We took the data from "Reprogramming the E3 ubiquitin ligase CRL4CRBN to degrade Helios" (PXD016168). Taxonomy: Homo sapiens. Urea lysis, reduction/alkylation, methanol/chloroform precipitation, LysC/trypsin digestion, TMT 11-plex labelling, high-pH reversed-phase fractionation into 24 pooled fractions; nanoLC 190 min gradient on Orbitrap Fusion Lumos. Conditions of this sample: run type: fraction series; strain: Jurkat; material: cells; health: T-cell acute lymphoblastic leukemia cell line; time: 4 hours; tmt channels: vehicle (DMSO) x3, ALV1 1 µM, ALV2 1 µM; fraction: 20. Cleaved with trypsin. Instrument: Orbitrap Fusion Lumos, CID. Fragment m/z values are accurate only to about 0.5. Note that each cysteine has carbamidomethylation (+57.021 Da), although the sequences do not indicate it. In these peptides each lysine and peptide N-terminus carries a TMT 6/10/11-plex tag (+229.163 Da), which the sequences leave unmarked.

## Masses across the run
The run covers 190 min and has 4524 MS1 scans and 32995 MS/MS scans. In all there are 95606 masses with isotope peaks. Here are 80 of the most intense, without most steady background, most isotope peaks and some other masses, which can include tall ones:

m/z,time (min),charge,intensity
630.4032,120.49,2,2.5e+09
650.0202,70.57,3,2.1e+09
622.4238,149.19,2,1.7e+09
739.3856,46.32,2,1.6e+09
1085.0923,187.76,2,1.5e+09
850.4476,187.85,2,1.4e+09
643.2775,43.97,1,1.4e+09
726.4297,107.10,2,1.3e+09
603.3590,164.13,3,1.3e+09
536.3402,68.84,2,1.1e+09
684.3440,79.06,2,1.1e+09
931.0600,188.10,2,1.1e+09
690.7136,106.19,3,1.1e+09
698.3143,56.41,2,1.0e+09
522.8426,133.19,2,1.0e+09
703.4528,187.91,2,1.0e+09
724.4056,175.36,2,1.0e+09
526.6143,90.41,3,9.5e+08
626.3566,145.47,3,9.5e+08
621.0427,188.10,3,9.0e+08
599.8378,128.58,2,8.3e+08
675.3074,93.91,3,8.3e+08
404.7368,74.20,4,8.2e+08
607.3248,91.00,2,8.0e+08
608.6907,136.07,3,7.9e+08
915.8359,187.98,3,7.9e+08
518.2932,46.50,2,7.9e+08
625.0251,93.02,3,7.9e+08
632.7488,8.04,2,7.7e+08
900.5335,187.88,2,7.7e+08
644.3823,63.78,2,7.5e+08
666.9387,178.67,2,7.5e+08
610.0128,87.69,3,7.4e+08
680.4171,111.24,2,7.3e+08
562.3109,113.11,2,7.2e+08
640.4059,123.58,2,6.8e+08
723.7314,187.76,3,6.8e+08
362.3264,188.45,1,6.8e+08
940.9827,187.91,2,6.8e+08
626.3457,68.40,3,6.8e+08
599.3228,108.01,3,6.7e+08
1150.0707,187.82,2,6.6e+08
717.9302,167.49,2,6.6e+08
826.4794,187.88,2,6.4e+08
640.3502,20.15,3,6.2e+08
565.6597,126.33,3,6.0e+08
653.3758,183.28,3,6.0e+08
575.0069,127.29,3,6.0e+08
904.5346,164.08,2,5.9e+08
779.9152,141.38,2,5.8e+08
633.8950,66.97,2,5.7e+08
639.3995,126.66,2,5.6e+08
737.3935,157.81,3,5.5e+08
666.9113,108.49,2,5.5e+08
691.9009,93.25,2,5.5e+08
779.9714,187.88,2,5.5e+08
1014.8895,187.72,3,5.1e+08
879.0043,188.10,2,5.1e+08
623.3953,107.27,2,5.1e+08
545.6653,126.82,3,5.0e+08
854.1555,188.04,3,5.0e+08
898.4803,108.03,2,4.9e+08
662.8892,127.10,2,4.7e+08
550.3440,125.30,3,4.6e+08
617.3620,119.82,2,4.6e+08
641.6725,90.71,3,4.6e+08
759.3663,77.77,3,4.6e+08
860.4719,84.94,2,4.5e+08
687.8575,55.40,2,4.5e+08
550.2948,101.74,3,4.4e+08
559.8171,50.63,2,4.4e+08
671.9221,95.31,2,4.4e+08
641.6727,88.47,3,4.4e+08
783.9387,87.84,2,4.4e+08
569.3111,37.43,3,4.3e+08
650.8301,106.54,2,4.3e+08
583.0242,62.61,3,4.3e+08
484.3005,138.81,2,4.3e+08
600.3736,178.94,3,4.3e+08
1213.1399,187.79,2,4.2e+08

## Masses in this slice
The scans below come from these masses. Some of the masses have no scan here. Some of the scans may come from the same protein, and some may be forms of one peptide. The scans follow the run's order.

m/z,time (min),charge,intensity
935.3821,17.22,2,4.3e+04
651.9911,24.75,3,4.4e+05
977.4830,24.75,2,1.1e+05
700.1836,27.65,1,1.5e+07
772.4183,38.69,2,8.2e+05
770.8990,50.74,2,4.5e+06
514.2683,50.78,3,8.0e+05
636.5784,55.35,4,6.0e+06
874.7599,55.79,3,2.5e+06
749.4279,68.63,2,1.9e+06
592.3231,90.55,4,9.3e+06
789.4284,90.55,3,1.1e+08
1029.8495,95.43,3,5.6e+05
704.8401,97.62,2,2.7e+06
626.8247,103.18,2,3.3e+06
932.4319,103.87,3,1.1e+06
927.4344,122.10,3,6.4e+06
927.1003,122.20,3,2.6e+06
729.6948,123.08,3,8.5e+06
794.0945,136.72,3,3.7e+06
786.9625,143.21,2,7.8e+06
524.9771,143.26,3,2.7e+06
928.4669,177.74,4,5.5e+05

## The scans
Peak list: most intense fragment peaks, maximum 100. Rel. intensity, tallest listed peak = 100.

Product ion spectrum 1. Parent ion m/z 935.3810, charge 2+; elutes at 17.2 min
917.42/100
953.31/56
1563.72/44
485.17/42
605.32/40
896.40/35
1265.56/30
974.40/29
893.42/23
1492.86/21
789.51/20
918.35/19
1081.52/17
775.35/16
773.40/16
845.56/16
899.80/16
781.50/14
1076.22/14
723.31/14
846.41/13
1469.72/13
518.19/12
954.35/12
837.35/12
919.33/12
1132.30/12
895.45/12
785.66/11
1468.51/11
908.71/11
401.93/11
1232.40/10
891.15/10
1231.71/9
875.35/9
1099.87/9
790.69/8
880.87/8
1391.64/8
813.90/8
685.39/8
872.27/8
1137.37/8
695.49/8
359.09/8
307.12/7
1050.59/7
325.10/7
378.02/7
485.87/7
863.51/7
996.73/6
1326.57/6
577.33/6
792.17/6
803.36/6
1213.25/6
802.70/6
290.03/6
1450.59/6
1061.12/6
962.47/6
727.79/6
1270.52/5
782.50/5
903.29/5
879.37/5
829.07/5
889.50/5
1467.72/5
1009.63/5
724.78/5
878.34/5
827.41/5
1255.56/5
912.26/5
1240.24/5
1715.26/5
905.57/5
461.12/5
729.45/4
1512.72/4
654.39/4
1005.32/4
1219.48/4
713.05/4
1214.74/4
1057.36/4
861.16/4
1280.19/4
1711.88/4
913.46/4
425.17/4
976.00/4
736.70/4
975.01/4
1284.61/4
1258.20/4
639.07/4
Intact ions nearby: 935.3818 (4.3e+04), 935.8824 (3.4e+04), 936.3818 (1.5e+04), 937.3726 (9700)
Peak annotations: 307.12 = y2 +QC, 378.02 = y3 +A, 896.40 = y7, 953.31 = y8 +G, 1081.52 = y9 +Q, 1265.56 = y11 +PS, 1512.72 = y13 +CS, 518.19 = b2 +QC, 605.32 = b3 +S, 789.51 = b5 +PS, 917.42 = b6 +Q, 974.40 = b7 +G, 1231.71 = b9 +PC, 1391.64 = b10 +C, 1492.86 = b11 +T, 1563.72 = b12 +A, 878.34 = y7-H2O, 879.37 = y7-NH3, 685.39 = b4-NH3, 577.33 = a3, 889.50 = a6, 790.69 = b5 iso1, 918.35 = b6 iso1, 954.35 = y8 iso1
Plausible peptides:
- QCSPSQGPCCTAQC (firm)

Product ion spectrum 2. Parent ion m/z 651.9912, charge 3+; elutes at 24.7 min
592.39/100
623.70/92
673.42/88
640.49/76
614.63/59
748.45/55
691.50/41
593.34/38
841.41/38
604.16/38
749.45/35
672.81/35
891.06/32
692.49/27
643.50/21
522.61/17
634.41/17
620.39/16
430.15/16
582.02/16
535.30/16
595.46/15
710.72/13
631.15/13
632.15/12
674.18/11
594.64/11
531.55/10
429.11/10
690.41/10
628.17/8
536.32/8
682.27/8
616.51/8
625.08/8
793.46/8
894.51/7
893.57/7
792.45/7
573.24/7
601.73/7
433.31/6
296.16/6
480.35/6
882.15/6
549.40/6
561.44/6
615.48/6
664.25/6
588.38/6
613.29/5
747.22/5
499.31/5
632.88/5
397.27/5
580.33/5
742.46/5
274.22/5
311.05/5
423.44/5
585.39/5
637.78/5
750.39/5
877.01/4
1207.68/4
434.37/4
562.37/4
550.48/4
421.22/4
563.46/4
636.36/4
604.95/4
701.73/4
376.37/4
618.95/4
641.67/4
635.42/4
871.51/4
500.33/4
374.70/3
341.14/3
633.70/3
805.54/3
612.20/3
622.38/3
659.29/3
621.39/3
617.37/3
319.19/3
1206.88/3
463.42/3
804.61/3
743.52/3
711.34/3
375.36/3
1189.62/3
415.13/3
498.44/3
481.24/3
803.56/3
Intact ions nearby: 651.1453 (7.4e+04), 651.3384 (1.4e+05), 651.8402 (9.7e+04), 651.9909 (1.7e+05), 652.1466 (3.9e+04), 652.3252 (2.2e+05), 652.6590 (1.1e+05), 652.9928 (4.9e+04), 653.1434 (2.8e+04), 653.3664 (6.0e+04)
Peak annotations: 274.22 = y2 +VR, 421.22 = y3 +M[+15.9949], 535.30 = y4 +N, 592.39 = y5 +G, 691.50 = y6 +V, 792.45 = y7 +T, 893.57 = y8 +T, 604.16 = y11²⁺ +PSE, 549.40 = b3 +M[+15.9949]TA, 620.39 = b4 +A, 748.45 = b5 +Q, 531.55 = b8²⁺ +PSE, 582.02 = b9²⁺ +T, 710.72 = b12²⁺ +TVG, 673.42 = y6-H2O, 672.81 = b11-H2O²⁺, 593.34 = y5 iso1, 621.39 = b4 iso1
Plausible peptides:
- M[+15.9949]TAAQPSETTVGNM[+15.9949]VR (firm)

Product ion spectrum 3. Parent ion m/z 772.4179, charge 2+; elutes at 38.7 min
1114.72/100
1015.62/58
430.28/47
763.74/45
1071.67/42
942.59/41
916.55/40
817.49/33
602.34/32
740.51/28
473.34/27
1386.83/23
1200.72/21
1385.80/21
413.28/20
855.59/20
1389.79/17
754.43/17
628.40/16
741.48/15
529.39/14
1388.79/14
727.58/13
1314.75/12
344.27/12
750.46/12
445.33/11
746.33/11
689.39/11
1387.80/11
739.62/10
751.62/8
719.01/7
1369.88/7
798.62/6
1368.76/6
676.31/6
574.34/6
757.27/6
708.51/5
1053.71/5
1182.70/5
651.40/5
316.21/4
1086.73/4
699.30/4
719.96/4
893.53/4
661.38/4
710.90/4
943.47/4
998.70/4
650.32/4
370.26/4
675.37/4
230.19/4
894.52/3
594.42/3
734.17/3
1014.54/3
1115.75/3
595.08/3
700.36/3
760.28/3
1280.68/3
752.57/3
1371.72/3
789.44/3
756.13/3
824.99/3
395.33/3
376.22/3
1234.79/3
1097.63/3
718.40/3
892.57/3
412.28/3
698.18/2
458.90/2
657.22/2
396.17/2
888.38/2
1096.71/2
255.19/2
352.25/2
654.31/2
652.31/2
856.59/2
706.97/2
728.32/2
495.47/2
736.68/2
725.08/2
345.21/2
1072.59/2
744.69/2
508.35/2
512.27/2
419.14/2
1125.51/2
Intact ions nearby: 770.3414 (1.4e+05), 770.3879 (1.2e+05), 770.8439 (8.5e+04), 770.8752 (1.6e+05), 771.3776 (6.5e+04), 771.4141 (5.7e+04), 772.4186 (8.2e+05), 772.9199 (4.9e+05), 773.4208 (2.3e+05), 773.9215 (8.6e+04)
Peak annotations: 430.28 = y4, 529.39 = y5 +V, 628.40 = y6 +V, 727.58 = y7 +V, 798.62 = y8 +A, 855.59 = y9 +G, 942.59 = y10 +S, 1071.67 = y11 +E, 1200.72 = y12 +E, 344.27 = b1 +N, 473.34 = b2 +E, 602.34 = b3 +E, 689.39 = b4 +S, 746.33 = b5 +G, 817.49 = b6 +A, 916.55 = b7 +V, 1015.62 = b8 +V, 1114.72 = b9 +V, 1369.88 = b12 +PGT, 412.28 = y4-H2O, 413.28 = y4-NH3, 512.27 = y5-NH3, 1053.71 = y11-H2O, 1182.70 = y12-H2O, 1096.71 = b9-H2O, 1097.63 = b9-NH3, 445.33 = a2, 574.34 = a3, 661.38 = a4, 718.40 = a5, 789.44 = a6, 1086.73 = a9, 763.74 = precursor-H2O²⁺, 856.59 = y9 iso1, 943.47 = y10 iso1, 1072.59 = y11 iso1, 1115.75 = b9 iso1
Plausible peptides:
- NEESGAVVVPGTR (firm)

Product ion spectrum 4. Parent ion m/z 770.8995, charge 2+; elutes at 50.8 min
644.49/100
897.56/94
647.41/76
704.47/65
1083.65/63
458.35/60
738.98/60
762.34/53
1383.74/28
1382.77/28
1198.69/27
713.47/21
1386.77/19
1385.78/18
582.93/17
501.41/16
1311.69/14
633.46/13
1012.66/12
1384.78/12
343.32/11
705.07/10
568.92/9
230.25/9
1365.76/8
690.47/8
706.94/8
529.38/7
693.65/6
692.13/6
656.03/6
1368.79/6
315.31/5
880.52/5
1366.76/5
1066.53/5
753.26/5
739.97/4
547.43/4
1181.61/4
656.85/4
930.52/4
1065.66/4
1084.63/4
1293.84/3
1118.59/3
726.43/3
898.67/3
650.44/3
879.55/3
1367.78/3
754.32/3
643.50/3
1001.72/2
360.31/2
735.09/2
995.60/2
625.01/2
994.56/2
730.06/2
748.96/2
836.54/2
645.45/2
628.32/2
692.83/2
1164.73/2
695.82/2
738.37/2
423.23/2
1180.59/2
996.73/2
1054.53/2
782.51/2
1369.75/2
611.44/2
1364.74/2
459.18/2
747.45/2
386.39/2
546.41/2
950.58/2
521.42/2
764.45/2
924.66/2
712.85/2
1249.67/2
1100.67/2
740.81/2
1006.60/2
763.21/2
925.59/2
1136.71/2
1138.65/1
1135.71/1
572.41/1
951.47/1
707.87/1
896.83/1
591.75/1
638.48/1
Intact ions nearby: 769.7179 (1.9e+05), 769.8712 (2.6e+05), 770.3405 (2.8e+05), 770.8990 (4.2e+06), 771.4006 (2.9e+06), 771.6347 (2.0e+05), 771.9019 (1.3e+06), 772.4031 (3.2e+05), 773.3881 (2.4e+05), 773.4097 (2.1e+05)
Peak annotations: 897.56 = y5, 1012.66 = y6 +D, 1083.65 = y7 +A, 1198.69 = y8 +D, 343.32 = b1 +L, 458.35 = b2 +D, 529.38 = b3 +A, 644.49 = b4 +D, 1001.72 = b5 +K, 1164.73 = b6 +Y, 582.93 = b6²⁺, 1293.84 = b7 +E, 647.41 = b7²⁺, 704.47 = b8²⁺ +N, 230.25 = y2-H2O, 360.31 = y3-NH3, 879.55 = y5-H2O, 880.52 = y5-NH3, 994.56 = y6-H2O, 995.60 = y6-NH3, 1065.66 = y7-H2O, 1066.53 = y7-NH3, 1181.61 = y8-NH3, 315.31 = a1, 501.41 = a3, 762.34 = precursor-H2O²⁺, 459.18 = b2 iso1, 645.45 = b4 iso1, 898.67 = y5 iso1, 1084.63 = y7 iso1
Plausible peptides:
- LDADKYEND (firm)

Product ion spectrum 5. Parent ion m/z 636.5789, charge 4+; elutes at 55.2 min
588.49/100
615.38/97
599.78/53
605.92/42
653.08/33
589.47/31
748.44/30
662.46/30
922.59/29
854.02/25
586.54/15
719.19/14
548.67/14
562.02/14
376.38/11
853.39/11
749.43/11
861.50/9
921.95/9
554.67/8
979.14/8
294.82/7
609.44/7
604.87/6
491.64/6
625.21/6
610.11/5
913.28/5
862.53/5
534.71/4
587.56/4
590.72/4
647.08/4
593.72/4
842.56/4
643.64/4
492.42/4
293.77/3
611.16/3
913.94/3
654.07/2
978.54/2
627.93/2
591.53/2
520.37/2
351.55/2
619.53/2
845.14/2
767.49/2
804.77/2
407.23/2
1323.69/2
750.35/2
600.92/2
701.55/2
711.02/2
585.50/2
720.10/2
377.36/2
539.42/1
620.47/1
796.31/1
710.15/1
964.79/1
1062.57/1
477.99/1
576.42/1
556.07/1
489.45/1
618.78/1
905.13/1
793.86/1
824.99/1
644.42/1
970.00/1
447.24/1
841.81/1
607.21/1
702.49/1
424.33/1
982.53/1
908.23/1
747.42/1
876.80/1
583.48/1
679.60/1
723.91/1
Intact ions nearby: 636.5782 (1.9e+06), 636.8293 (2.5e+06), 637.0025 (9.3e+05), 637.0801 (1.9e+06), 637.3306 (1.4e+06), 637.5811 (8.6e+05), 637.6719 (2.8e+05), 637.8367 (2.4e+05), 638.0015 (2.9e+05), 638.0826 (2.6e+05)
Peak annotations: 376.38 = y1 +K, 588.49 = y3 +PD, 294.82 = y3²⁺, 351.55 = y4²⁺ +I, 554.67 = y8²⁺, 562.02 = y13³⁺, 599.78 = y14³⁺ +I, 748.44 = b5, 861.50 = b6 +I, 662.46 = b10²⁺, 719.19 = b11²⁺ +I, 853.39 = b14²⁺ +PGD, 921.95 = b15²⁺ +H, 978.54 = b16²⁺ +I, 653.08 = b16³⁺, 615.38 = b4-H2O or b15³⁺, 377.36 = y1 iso1, 589.47 = y3 iso1, 749.43 = b5 iso1, 862.53 = b6 iso1
Plausible peptides:
- NSSDDIPNNHIPGDHIPDK (firm)

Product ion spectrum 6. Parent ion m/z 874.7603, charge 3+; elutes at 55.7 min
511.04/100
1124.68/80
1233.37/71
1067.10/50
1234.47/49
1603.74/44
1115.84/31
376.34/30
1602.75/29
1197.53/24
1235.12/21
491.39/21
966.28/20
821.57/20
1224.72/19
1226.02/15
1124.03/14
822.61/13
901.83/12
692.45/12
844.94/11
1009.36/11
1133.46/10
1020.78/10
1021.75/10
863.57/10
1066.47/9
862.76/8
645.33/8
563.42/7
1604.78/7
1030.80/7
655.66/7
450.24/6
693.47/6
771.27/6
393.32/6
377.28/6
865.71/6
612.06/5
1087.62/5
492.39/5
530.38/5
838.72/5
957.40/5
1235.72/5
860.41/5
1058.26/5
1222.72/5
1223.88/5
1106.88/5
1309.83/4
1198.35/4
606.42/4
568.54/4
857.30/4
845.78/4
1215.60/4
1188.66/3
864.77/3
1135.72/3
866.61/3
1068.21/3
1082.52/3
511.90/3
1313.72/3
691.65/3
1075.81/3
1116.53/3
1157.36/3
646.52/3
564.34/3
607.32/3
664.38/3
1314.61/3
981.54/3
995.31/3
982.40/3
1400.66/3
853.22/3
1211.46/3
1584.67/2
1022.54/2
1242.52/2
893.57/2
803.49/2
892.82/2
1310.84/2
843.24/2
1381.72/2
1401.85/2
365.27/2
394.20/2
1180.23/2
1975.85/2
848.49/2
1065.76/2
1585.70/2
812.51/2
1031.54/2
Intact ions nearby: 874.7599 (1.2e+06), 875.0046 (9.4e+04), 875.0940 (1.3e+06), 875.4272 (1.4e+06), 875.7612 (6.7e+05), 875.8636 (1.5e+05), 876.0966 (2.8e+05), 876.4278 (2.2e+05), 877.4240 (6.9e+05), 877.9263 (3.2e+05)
Peak annotations: 376.34 = y1 +K, 491.39 = y2 +D, 606.42 = y3 +D, 1020.78 = y5 +GK, 511.04 = y5²⁺, 1135.72 = y6 +D, 568.54 = y6²⁺, 1222.72 = y7 +S, 612.06 = y7²⁺, 1309.83 = y8 +S, 655.66 = y8²⁺, 901.83 = y12²⁺, 966.28 = y13²⁺ +E, 1115.84 = y16²⁺ +GLE, 393.32 = b1 +Y, 450.24 = b2 +G, 563.42 = b3 +L, 692.45 = b4 +E, 981.54 = b6 +EC, 1082.52 = b7 +T, 1242.52 = b8 +C, 1313.72 = b9 +A, 1400.66 = b10 +S, 1602.75 = b12 +SD, 1009.36 = b14²⁺ +GK, 1066.47 = b15²⁺ +D, 1124.03 = b16²⁺ +D, 803.49 = b5-H2O, 365.27 = a1, 377.28 = y1 iso1, 394.20 = b1 iso1, 492.39 = y2 iso1, 564.34 = b3 iso1, 693.47 = b4 iso1, 1310.84 = y8 iso1, 1314.61 = b9 iso1, 1401.85 = b10 iso1
Plausible peptides:
- YGLEECTCASSDGKDDK (firm)

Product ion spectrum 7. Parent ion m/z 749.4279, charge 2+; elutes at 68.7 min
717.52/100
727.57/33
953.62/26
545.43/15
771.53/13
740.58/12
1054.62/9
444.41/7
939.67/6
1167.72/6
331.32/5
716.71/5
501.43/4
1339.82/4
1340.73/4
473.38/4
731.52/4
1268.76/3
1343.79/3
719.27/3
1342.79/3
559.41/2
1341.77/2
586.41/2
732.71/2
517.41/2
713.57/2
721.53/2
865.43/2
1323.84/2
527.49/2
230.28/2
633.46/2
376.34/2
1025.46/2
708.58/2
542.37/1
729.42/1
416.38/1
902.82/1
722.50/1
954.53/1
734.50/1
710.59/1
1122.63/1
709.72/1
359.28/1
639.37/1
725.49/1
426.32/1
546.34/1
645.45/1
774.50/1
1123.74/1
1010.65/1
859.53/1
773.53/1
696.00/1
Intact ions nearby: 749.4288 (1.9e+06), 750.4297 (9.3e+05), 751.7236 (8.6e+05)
Peak annotations: 559.41 = y5, 727.57 = y7 +PA, 953.62 = y9 +PE, 1054.62 = y10 +T, 1167.72 = y11 +L, 331.32 = b1 +T, 444.41 = b2 +L, 545.43 = b3 +T, 771.53 = b5 +PE, 939.67 = b7 +PA, 1323.84 = b11, 517.41 = a3, 740.58 = precursor-H2O²⁺, 546.34 = b3 iso1, 954.53 = y9 iso1
Plausible peptides:
- TLTPEPAPSLSR (firm)

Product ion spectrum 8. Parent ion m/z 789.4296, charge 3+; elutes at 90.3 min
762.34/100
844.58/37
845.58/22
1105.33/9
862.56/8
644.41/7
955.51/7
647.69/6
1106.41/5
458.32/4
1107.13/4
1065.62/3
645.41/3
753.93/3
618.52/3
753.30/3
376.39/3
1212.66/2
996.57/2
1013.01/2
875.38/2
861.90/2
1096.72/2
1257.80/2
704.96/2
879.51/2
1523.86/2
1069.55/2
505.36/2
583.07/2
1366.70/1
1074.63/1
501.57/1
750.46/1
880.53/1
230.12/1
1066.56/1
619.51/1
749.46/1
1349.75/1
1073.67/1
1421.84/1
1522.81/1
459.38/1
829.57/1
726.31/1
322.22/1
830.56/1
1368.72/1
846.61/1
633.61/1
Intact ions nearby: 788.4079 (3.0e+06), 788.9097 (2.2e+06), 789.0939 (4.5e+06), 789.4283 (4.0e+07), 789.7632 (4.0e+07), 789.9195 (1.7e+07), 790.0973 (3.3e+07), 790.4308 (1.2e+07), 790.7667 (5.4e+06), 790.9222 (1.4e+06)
Relative to scan 4, the neutral mass is about 825.48 Da heavier. Shared peaks include scan 4's b2, b4 and b7²⁺.
Peak annotations: 376.39 = y1 +K, 618.52 = y3 +LE, 844.58 = y5 +PE, 1073.67 = y7 +ND, 861.90 = y10²⁺ +KYE, 1013.01 = y13²⁺ +DAD, 458.32 = b2 +LD, 644.41 = b4 +AD, 647.69 = b7²⁺ +KYE, 1522.81 = b9 +ND, 762.34 = b9²⁺, 459.38 = b2 iso1, 619.51 = y3 iso1, 645.41 = b4 iso1, 845.58 = y5 iso1
Plausible peptides:
- LDADKYENDPELEK (firm)

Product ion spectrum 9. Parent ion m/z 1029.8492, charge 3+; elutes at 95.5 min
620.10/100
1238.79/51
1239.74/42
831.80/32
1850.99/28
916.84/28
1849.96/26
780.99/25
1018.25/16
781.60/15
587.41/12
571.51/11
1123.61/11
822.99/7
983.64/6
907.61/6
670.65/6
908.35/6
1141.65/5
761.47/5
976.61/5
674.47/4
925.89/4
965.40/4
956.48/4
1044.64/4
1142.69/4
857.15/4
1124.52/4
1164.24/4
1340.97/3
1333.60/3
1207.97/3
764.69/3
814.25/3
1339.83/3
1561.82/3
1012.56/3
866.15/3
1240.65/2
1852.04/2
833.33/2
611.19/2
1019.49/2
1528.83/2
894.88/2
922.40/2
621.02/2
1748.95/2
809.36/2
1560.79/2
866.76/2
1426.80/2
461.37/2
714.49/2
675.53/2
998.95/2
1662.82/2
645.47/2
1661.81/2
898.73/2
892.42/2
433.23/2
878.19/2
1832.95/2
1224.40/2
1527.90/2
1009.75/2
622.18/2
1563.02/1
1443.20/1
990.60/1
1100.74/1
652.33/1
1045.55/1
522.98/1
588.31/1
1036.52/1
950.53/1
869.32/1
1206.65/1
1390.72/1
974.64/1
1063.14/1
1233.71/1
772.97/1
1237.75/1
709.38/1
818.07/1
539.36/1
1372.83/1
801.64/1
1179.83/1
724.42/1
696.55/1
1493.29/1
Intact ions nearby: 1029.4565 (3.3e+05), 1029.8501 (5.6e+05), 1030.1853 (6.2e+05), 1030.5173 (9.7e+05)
Peak annotations: 587.41 = y4, 674.47 = y5 +S, 761.47 = y6 +S, 1044.64 = y9 +PDA, 1141.65 = y10 +P, 571.51 = y10²⁺, 1238.79 = y11 +P, 620.10 = y11²⁺, 1339.83 = y12 +T, 670.65 = y12²⁺, 764.69 = y14²⁺ +TS, 1333.60 = b12, 1560.79 = b14 +NI, 780.99 = b14²⁺, 1661.81 = b15 +T, 831.80 = b15²⁺, 1748.95 = b16 +S, 1849.96 = b17 +T, 1164.24 = b22²⁺, 1018.25 = y19-NH3²⁺, 866.15 = b16-H2O²⁺, 916.84 = b17-H2O²⁺, 1123.61 = b10 or y10-H2O, 588.31 = y4 iso1, 675.53 = y5 iso1, 1045.55 = y9 iso1, 1142.69 = y10 iso1, 1239.74 = y11 iso1, 1662.82 = b15 iso1, 1850.99 = b17 iso1
Plausible peptides:
- GSSPSSCGSSPLNITSTPPPDASSPGGK (firm)

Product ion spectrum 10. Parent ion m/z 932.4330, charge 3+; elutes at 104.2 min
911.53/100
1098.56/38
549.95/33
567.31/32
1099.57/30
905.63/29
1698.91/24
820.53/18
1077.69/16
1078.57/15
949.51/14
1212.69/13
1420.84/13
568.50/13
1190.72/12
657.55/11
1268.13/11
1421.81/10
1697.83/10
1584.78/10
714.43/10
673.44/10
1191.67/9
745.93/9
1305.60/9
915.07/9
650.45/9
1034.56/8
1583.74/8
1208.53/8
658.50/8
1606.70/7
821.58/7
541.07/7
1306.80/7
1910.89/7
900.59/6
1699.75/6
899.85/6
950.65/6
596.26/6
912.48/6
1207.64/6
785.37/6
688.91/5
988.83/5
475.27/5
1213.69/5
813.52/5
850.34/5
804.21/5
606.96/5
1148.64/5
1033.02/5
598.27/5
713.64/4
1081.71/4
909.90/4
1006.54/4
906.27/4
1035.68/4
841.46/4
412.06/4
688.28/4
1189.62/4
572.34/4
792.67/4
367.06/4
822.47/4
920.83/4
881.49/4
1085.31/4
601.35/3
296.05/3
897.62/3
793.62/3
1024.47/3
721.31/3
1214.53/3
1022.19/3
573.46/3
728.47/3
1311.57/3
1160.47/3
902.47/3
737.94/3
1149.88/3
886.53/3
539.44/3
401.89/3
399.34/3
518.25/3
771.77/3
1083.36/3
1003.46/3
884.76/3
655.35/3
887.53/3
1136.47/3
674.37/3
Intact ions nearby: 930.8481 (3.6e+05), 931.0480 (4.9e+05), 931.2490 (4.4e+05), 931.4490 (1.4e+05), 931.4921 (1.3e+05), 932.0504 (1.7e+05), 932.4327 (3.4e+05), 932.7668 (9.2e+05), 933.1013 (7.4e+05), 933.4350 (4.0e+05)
Peak annotations: 399.34 = y3 +HSR, 567.31 = y5 +PA, 714.43 = y6 +M[+15.9949], 785.37 = y7 +A, 886.53 = y8 +T, 1098.56 = y10 +PD, 549.95 = y10²⁺, 1212.69 = y11 +N, 606.96 = y11²⁺, 745.93 = y13²⁺ +DY, 572.34 = b3 +DIN, 673.44 = b4 +T, 820.53 = b5 +F, 949.51 = b6 +E, 1077.69 = b7 +Q, 1190.72 = b8 +I, 1305.60 = b9 +D, 1420.84 = b10 +D, 1583.74 = b11 +Y, 1697.83 = b12 +N, 915.07 = y16-H2O²⁺, 568.50 = y5 iso1, 674.37 = b4 iso1, 821.58 = b5 iso1, 950.65 = b6 iso1, 1099.57 = y10 iso1, 1191.67 = b8 iso1, 1213.69 = y11 iso1, 1421.81 = b10 iso1, 1584.78 = b11 iso1
Plausible peptides:
- DINTFEQIDDYNPDTAM[+15.9949]PAHSR (firm)

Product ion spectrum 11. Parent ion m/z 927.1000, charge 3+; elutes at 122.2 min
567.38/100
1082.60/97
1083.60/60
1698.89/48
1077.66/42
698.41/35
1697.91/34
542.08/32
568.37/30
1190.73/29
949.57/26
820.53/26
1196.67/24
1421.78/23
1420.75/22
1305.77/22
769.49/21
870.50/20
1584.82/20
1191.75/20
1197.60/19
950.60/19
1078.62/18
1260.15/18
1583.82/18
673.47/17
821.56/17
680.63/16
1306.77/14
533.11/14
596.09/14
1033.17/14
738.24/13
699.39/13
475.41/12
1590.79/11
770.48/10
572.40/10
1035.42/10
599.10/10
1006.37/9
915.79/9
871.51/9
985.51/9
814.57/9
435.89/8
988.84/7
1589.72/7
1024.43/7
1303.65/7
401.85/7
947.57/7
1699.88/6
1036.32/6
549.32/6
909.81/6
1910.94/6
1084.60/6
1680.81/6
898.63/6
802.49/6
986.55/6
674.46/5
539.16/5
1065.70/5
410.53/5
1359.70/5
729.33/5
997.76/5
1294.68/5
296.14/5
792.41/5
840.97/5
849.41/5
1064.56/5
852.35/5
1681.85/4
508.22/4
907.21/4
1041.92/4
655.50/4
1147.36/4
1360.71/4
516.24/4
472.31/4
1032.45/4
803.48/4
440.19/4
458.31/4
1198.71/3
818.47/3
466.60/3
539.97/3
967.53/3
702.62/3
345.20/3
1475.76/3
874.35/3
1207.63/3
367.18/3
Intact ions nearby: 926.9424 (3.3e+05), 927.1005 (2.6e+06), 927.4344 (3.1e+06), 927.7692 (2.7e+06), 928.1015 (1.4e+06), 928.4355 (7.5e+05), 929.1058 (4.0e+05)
Compared with scan 10, this peptide measures about 16.00 Da lighter. The peaks in common include scan 10's b6, b7, b8, b9, b10, b11, b12 and y5. Moved by the same mass, divided by the ion's charge: scan 10's y6 to 698.41, y7 to 769.49, y8 to 870.50, y10 to 1082.60, y10²⁺ to 542.08.
Peak annotations: 567.38 = y5, 698.41 = y6 +M, 769.49 = y7 +A, 870.50 = y8 +T, 435.89 = y8²⁺, 985.51 = y9 +D, 1082.60 = y10 +P, 542.08 = y10²⁺, 1196.67 = y11 +N, 599.10 = y11²⁺, 1359.70 = y12 +Y, 680.63 = y12²⁺, 738.24 = y13²⁺ +D, 1589.72 = y14 +D, 915.79 = y16²⁺ +QI, 345.20 = b1 +D, 458.31 = b2 +I, 572.40 = b3 +N, 673.47 = b4 +T, 820.53 = b5 +F, 949.57 = b6 +E, 475.41 = b6²⁺, 1077.66 = b7 +Q, 1190.73 = b8 +I, 596.09 = b8²⁺, 1305.77 = b9 +D, 1420.75 = b10 +D, 1583.82 = b11 +Y, 792.41 = b11²⁺, 1697.91 = b12 +N, 849.41 = b12²⁺, 1006.37 = b15²⁺ +PDT, 549.32 = y5-H2O, 967.53 = y9-H2O, 1064.56 = y10-H2O, 655.50 = b4-H2O, 802.49 = b5-H2O, 1680.81 = b12-NH3, 568.37 = y5 iso1, 674.46 = b4 iso1, 699.39 = y6 iso1, 770.48 = y7 iso1, 821.56 = b5 iso1, 871.51 = y8 iso1, 950.60 = b6 iso1, 986.55 = y9 iso1, 1078.62 = b7 iso1, 1083.60 = y10 iso1, 1191.75 = b8 iso1, 1197.60 = y11 iso1, 1306.77 = b9 iso1, 1360.71 = y12 iso1, 1421.78 = b10 iso1, 1584.82 = b11 iso1, 1681.85 = b12-NH3 iso1
Plausible peptides:
- DINTFEQIDDYNPDTAMPAHSR (firm)

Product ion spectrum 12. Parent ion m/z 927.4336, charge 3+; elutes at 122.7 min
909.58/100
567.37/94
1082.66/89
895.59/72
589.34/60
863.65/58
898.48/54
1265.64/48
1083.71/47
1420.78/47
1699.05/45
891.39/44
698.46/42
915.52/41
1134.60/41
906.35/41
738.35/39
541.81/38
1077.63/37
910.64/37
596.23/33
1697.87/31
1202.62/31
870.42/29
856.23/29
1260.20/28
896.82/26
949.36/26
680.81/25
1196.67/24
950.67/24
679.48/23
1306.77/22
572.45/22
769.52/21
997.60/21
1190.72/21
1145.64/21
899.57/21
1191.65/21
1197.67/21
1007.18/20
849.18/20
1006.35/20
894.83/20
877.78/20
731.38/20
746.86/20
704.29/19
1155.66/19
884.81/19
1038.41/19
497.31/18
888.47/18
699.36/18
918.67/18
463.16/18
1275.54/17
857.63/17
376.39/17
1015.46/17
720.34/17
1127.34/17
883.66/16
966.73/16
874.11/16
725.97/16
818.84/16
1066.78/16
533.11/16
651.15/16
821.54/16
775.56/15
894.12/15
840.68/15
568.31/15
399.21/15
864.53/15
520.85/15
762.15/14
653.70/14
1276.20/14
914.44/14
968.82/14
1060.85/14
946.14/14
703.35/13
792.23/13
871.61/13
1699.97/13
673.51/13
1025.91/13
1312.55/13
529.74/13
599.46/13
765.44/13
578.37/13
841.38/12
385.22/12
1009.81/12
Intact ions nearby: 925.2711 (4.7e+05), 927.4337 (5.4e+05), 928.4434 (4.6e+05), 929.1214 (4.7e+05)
Peak annotations: 399.21 = y3 +HSR, 567.37 = y5 +PA, 698.46 = y6 +M, 769.52 = y7 +A, 385.22 = y7²⁺, 870.42 = y8 +T, 1082.66 = y10 +PD, 541.81 = y10²⁺, 1196.67 = y11 +N, 572.45 = b3 +DIN, 673.51 = b4 +T, 1077.63 = b7 +FEQ, 1190.72 = b8 +I, 1420.78 = b10 +DD, 1697.87 = b12 +YN, 1006.35 = b15²⁺ +PDT, 1155.66 = b18²⁺ +AMP, 568.31 = y5 iso1, 699.36 = y6 iso1, 871.61 = y8 iso1, 1083.71 = y10 iso1, 1197.67 = y11 iso1
Plausible peptides:
- DINTFEQIDDYNPDTAMPAHSR selected as M+1 (tentative)
- DINTFEQIDDYN[+0.9840]PDTAMPAHSR (tentative)
The 1 Da shift has two readings: isotope or deamidation.

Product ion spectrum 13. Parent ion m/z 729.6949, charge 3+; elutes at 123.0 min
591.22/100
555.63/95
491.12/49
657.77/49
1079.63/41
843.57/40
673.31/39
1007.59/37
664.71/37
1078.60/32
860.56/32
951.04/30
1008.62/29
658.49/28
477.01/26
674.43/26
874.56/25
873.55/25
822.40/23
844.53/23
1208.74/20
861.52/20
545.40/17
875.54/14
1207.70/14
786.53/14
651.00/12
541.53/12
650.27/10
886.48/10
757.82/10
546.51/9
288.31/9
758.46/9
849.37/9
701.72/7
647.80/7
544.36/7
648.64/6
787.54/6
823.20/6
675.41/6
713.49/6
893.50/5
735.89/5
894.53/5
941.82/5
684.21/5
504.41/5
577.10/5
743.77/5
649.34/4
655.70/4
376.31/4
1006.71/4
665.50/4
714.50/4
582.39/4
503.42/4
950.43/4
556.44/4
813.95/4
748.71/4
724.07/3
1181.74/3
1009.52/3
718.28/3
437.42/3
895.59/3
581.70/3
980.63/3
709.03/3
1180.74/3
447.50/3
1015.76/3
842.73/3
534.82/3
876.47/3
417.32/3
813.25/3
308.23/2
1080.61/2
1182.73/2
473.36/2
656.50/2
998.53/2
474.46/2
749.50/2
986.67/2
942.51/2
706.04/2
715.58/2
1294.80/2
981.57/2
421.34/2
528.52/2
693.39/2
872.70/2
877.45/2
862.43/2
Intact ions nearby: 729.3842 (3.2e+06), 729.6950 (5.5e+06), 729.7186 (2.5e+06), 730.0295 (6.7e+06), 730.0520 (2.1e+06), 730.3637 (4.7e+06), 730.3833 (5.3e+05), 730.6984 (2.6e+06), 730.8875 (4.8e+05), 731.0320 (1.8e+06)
Peak annotations: 288.31 = y2 +LR, 417.32 = y3 +E, 545.40 = y4 +Q, 674.43 = y5 +E, 860.56 = y6 +W, 1007.59 = y7 +F, 1078.60 = y8 +A, 1207.70 = y9 +E, 544.36 = b3 +NAE, 786.53 = b5 +EL, 843.57 = b6 +G, 980.63 = b7 +H, 491.12 = b7²⁺, 555.63 = b8²⁺ +E, 1180.74 = b9 +A, 591.22 = b9²⁺, 664.71 = b10²⁺ +F, 673.31 = y10²⁺ or b4, 757.82 = y12²⁺ or b11²⁺, 675.41 = y5 iso1, 787.54 = b5 iso1, 844.53 = b6 iso1, 861.52 = y6 iso1, 981.57 = b7 iso1, 1008.62 = y7 iso1
Plausible peptides:
- NAEELGHEAFWEQELR (firm)

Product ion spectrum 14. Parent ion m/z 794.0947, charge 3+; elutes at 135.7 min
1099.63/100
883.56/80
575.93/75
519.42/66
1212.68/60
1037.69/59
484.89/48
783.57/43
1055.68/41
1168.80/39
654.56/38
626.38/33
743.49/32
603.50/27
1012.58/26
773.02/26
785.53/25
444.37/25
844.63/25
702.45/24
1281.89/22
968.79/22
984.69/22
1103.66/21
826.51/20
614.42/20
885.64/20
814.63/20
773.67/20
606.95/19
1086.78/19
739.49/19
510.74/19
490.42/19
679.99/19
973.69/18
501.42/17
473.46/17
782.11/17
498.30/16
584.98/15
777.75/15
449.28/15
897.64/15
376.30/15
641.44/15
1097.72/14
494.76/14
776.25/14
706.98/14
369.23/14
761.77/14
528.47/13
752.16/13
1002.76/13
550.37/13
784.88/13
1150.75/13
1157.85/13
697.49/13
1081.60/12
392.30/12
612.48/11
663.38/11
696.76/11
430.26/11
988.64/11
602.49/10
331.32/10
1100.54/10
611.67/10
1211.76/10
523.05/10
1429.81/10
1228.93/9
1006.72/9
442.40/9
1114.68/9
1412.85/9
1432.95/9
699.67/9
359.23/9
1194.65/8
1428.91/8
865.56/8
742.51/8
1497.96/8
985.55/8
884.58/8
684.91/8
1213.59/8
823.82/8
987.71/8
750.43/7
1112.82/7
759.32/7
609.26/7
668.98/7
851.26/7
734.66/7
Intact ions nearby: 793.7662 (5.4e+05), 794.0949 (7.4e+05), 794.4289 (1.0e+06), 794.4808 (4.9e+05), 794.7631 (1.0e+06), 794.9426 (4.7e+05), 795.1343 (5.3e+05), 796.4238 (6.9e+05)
Peak annotations: 369.23 = y3 +GHR, 498.30 = y4 +E, 626.38 = y5 +Q, 739.49 = y6 +L, 826.51 = y7 +S, 883.56 = y8 +G, 1012.58 = y9 +E, 1099.63 = y10 +S, 550.37 = y10²⁺, 1212.68 = y11 +L, 606.95 = y11²⁺, 663.38 = y12²⁺ +I, 1412.85 = y13 +S, 706.98 = y13²⁺, 742.51 = y14²⁺ +A, 331.32 = b1 +T, 444.37 = b2 +L, 654.56 = b4 +PL, 783.57 = b5 +E, 897.64 = b6 +N, 484.89 = b7²⁺ +A, 1055.68 = b8 +S, 1168.80 = b9 +I, 1281.89 = b10 +L, 641.44 = b10²⁺, 684.91 = b11²⁺ +S, 1497.96 = b12 +E, 1006.72 = b17²⁺, 1103.66 = b19²⁺ +GH, 609.26 = y5-NH3, 865.56 = y8-H2O, 1037.69 = b8-H2O, 1150.75 = b9-H2O, 884.58 = y8 iso1, 1100.54 = y10 iso1, 1213.59 = y11 iso1
Plausible peptides:
- TLPLENASILSEGSLQEGHR (firm)

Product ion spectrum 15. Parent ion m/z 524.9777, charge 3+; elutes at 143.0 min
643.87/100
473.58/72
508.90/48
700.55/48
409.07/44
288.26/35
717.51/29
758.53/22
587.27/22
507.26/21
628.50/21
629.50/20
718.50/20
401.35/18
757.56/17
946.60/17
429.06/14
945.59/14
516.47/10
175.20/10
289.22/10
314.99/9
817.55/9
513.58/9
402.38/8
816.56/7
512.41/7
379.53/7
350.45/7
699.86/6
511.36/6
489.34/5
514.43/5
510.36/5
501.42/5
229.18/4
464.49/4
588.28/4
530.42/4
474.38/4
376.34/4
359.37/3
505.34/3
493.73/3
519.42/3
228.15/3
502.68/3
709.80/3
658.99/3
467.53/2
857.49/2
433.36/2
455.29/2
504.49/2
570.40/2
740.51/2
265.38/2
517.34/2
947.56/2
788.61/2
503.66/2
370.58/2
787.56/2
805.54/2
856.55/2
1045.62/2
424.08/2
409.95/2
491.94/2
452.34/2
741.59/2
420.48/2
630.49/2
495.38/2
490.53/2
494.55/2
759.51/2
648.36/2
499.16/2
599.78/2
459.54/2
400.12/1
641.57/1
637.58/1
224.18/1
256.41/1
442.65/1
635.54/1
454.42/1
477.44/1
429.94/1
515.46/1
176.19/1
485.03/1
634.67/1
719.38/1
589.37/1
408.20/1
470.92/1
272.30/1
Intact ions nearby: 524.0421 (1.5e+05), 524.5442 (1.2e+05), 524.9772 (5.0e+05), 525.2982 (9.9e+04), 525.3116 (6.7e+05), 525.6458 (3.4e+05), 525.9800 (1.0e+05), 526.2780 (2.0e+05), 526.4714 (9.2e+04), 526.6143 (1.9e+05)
Peak annotations: 175.20 = y1 +R, 288.26 = y2 +I, 401.35 = y3 +L, 265.38 = y4²⁺ +Q, 628.50 = y5 +V, 314.99 = y5²⁺, 757.56 = y6 +E, 379.53 = y6²⁺, 429.06 = y7²⁺ +V, 501.42 = b3 +LSA, 717.51 = b5 +SE, 816.56 = b6 +V, 409.07 = b6²⁺, 945.59 = b7 +E, 473.58 = b7²⁺, 587.27 = b9²⁺ +VQ, 511.36 = y4-H2O, 512.41 = y4-NH3, 740.51 = y6-NH3, 570.40 = b4-H2O
Plausible peptides:
- LSASEVEVQLIR (firm)

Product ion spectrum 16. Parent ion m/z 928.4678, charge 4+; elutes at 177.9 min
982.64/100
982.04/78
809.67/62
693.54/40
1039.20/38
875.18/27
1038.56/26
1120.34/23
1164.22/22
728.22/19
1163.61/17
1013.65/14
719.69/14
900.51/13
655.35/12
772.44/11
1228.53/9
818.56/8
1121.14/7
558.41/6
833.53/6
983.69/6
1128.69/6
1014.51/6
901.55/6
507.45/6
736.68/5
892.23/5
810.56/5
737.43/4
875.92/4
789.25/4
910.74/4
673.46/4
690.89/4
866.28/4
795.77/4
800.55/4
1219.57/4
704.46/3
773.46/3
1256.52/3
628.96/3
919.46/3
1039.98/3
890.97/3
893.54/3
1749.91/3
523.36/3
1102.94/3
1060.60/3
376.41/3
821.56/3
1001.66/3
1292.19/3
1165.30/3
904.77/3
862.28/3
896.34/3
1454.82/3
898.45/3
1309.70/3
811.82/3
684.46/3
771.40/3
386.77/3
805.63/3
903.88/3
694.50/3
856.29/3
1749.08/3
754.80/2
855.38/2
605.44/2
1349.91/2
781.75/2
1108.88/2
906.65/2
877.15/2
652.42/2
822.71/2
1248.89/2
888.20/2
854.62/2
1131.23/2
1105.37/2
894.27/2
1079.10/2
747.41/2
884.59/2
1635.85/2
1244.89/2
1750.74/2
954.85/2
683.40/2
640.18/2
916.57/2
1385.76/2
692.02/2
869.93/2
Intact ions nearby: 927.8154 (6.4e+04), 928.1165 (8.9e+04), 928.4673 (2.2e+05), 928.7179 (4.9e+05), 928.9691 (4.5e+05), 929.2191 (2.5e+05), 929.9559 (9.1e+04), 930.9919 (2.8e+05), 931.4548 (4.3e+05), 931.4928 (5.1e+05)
Peak annotations: 376.41 = y1 +K, 704.46 = y4 +GDR, 982.64 = y6 +YN[+0.9840], 719.69 = y11²⁺, 982.04 = y16²⁺, 1038.56 = y17²⁺ +L, 1120.34 = y18²⁺ +Y, 1163.61 = y19²⁺ +S, 1228.53 = y20²⁺ +E, 1292.19 = y21²⁺ +Q, 1349.91 = y22²⁺ +D, 558.41 = b3 +NDV, 673.46 = b4 +D, 772.44 = b5 +V, 900.51 = b6 +Q, 1013.65 = b7 +I, 1128.69 = b8 +D, 1385.76 = b10 +QE, 693.54 = b10²⁺, 1635.85 = b12 +SY, 1749.08 = b13 +L, 875.18 = b13²⁺, 1454.82 = b11-H2O, 655.35 = y16³⁺ or b4-H2O, 773.46 = b5 iso1, 901.55 = b6 iso1, 983.69 = y6 iso1, 1014.51 = b7 iso1, 1749.91 = b13 iso1
Plausible peptides:
- NDVDVQIDQESYLPEDIAGGVEIYN[+0.9840]GDRK (fair)

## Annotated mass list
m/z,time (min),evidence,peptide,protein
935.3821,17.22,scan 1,QCSPSQGPCCTAQC,ADAM10
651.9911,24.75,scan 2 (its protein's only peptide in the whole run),M[+15.9949]TAAQPSETTVGNM[+15.9949]VR,EIF2B2 (rests on one peptide)
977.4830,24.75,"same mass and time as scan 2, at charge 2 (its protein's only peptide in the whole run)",M[+15.9949]TAAQPSETTVGNM[+15.9949]VR,EIF2B2 (rests on one peptide)
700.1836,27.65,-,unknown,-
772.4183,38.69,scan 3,NEESGAVVVPGTR,EXO1
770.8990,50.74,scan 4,LDADKYEND,ADI1
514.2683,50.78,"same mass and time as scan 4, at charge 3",LDADKYEND,ADI1
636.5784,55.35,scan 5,NSSDDIPNNHIPGDHIPDK,EXO1
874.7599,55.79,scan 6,YGLEECTCASSDGKDDK,ADAM10
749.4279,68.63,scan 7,TLTPEPAPSLSR,RASSF7
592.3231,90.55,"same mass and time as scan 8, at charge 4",LDADKYENDPELEK,ADI1
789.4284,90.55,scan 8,LDADKYENDPELEK,ADI1
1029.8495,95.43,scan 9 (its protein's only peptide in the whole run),GSSPSSCGSSPLNITSTPPPDASSPGGK,BMAL1 (rests on one peptide)
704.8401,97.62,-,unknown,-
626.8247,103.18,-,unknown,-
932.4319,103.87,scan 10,DINTFEQIDDYNPDTAM[+15.9949]PAHSR,EXO1
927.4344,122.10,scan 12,DINTFEQIDDYNPDTAMPAHSR selected as M+1 (uncertain),EXO1
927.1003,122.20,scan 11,DINTFEQIDDYNPDTAMPAHSR,EXO1
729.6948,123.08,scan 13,NAEELGHEAFWEQELR,RASSF7
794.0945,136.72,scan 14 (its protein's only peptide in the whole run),TLPLENASILSEGSLQEGHR,RBM18 (rests on one peptide)
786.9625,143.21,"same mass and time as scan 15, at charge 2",LSASEVEVQLIR,CEP85
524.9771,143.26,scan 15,LSASEVEVQLIR,CEP85
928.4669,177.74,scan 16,NDVDVQIDQESYLPEDIAGGVEIYN[+0.9840]GDRK (uncertain),"ATP6V1E1, if the peptide is right"

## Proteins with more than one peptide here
- Scans 1 and 6: 2 peptides of Disintegrin and metalloproteinase domain-containing protein 10 (ADAM10, O14672). These scans cover residues 502-515 and 575-591 of its 748 residues.
- Scans 3, 5, 10, 11 and 12: 3 peptides of Exonuclease 1 (EXO1, Q9UQ84). These scans cover residues 331-352, 491-503 and 558-576 of its 846 residues.
- Scans 4 and 8: 2 peptides of Acireductone dioxygenase (ADI1, Q9BV57). These scans cover residues 41-54 of its 179 residues.
- Scans 7 and 13: 2 peptides of Ras association domain-containing protein 7 (RASSF7, Q02833). These scans cover residues 127-138 and 165-180 of its 373 residues.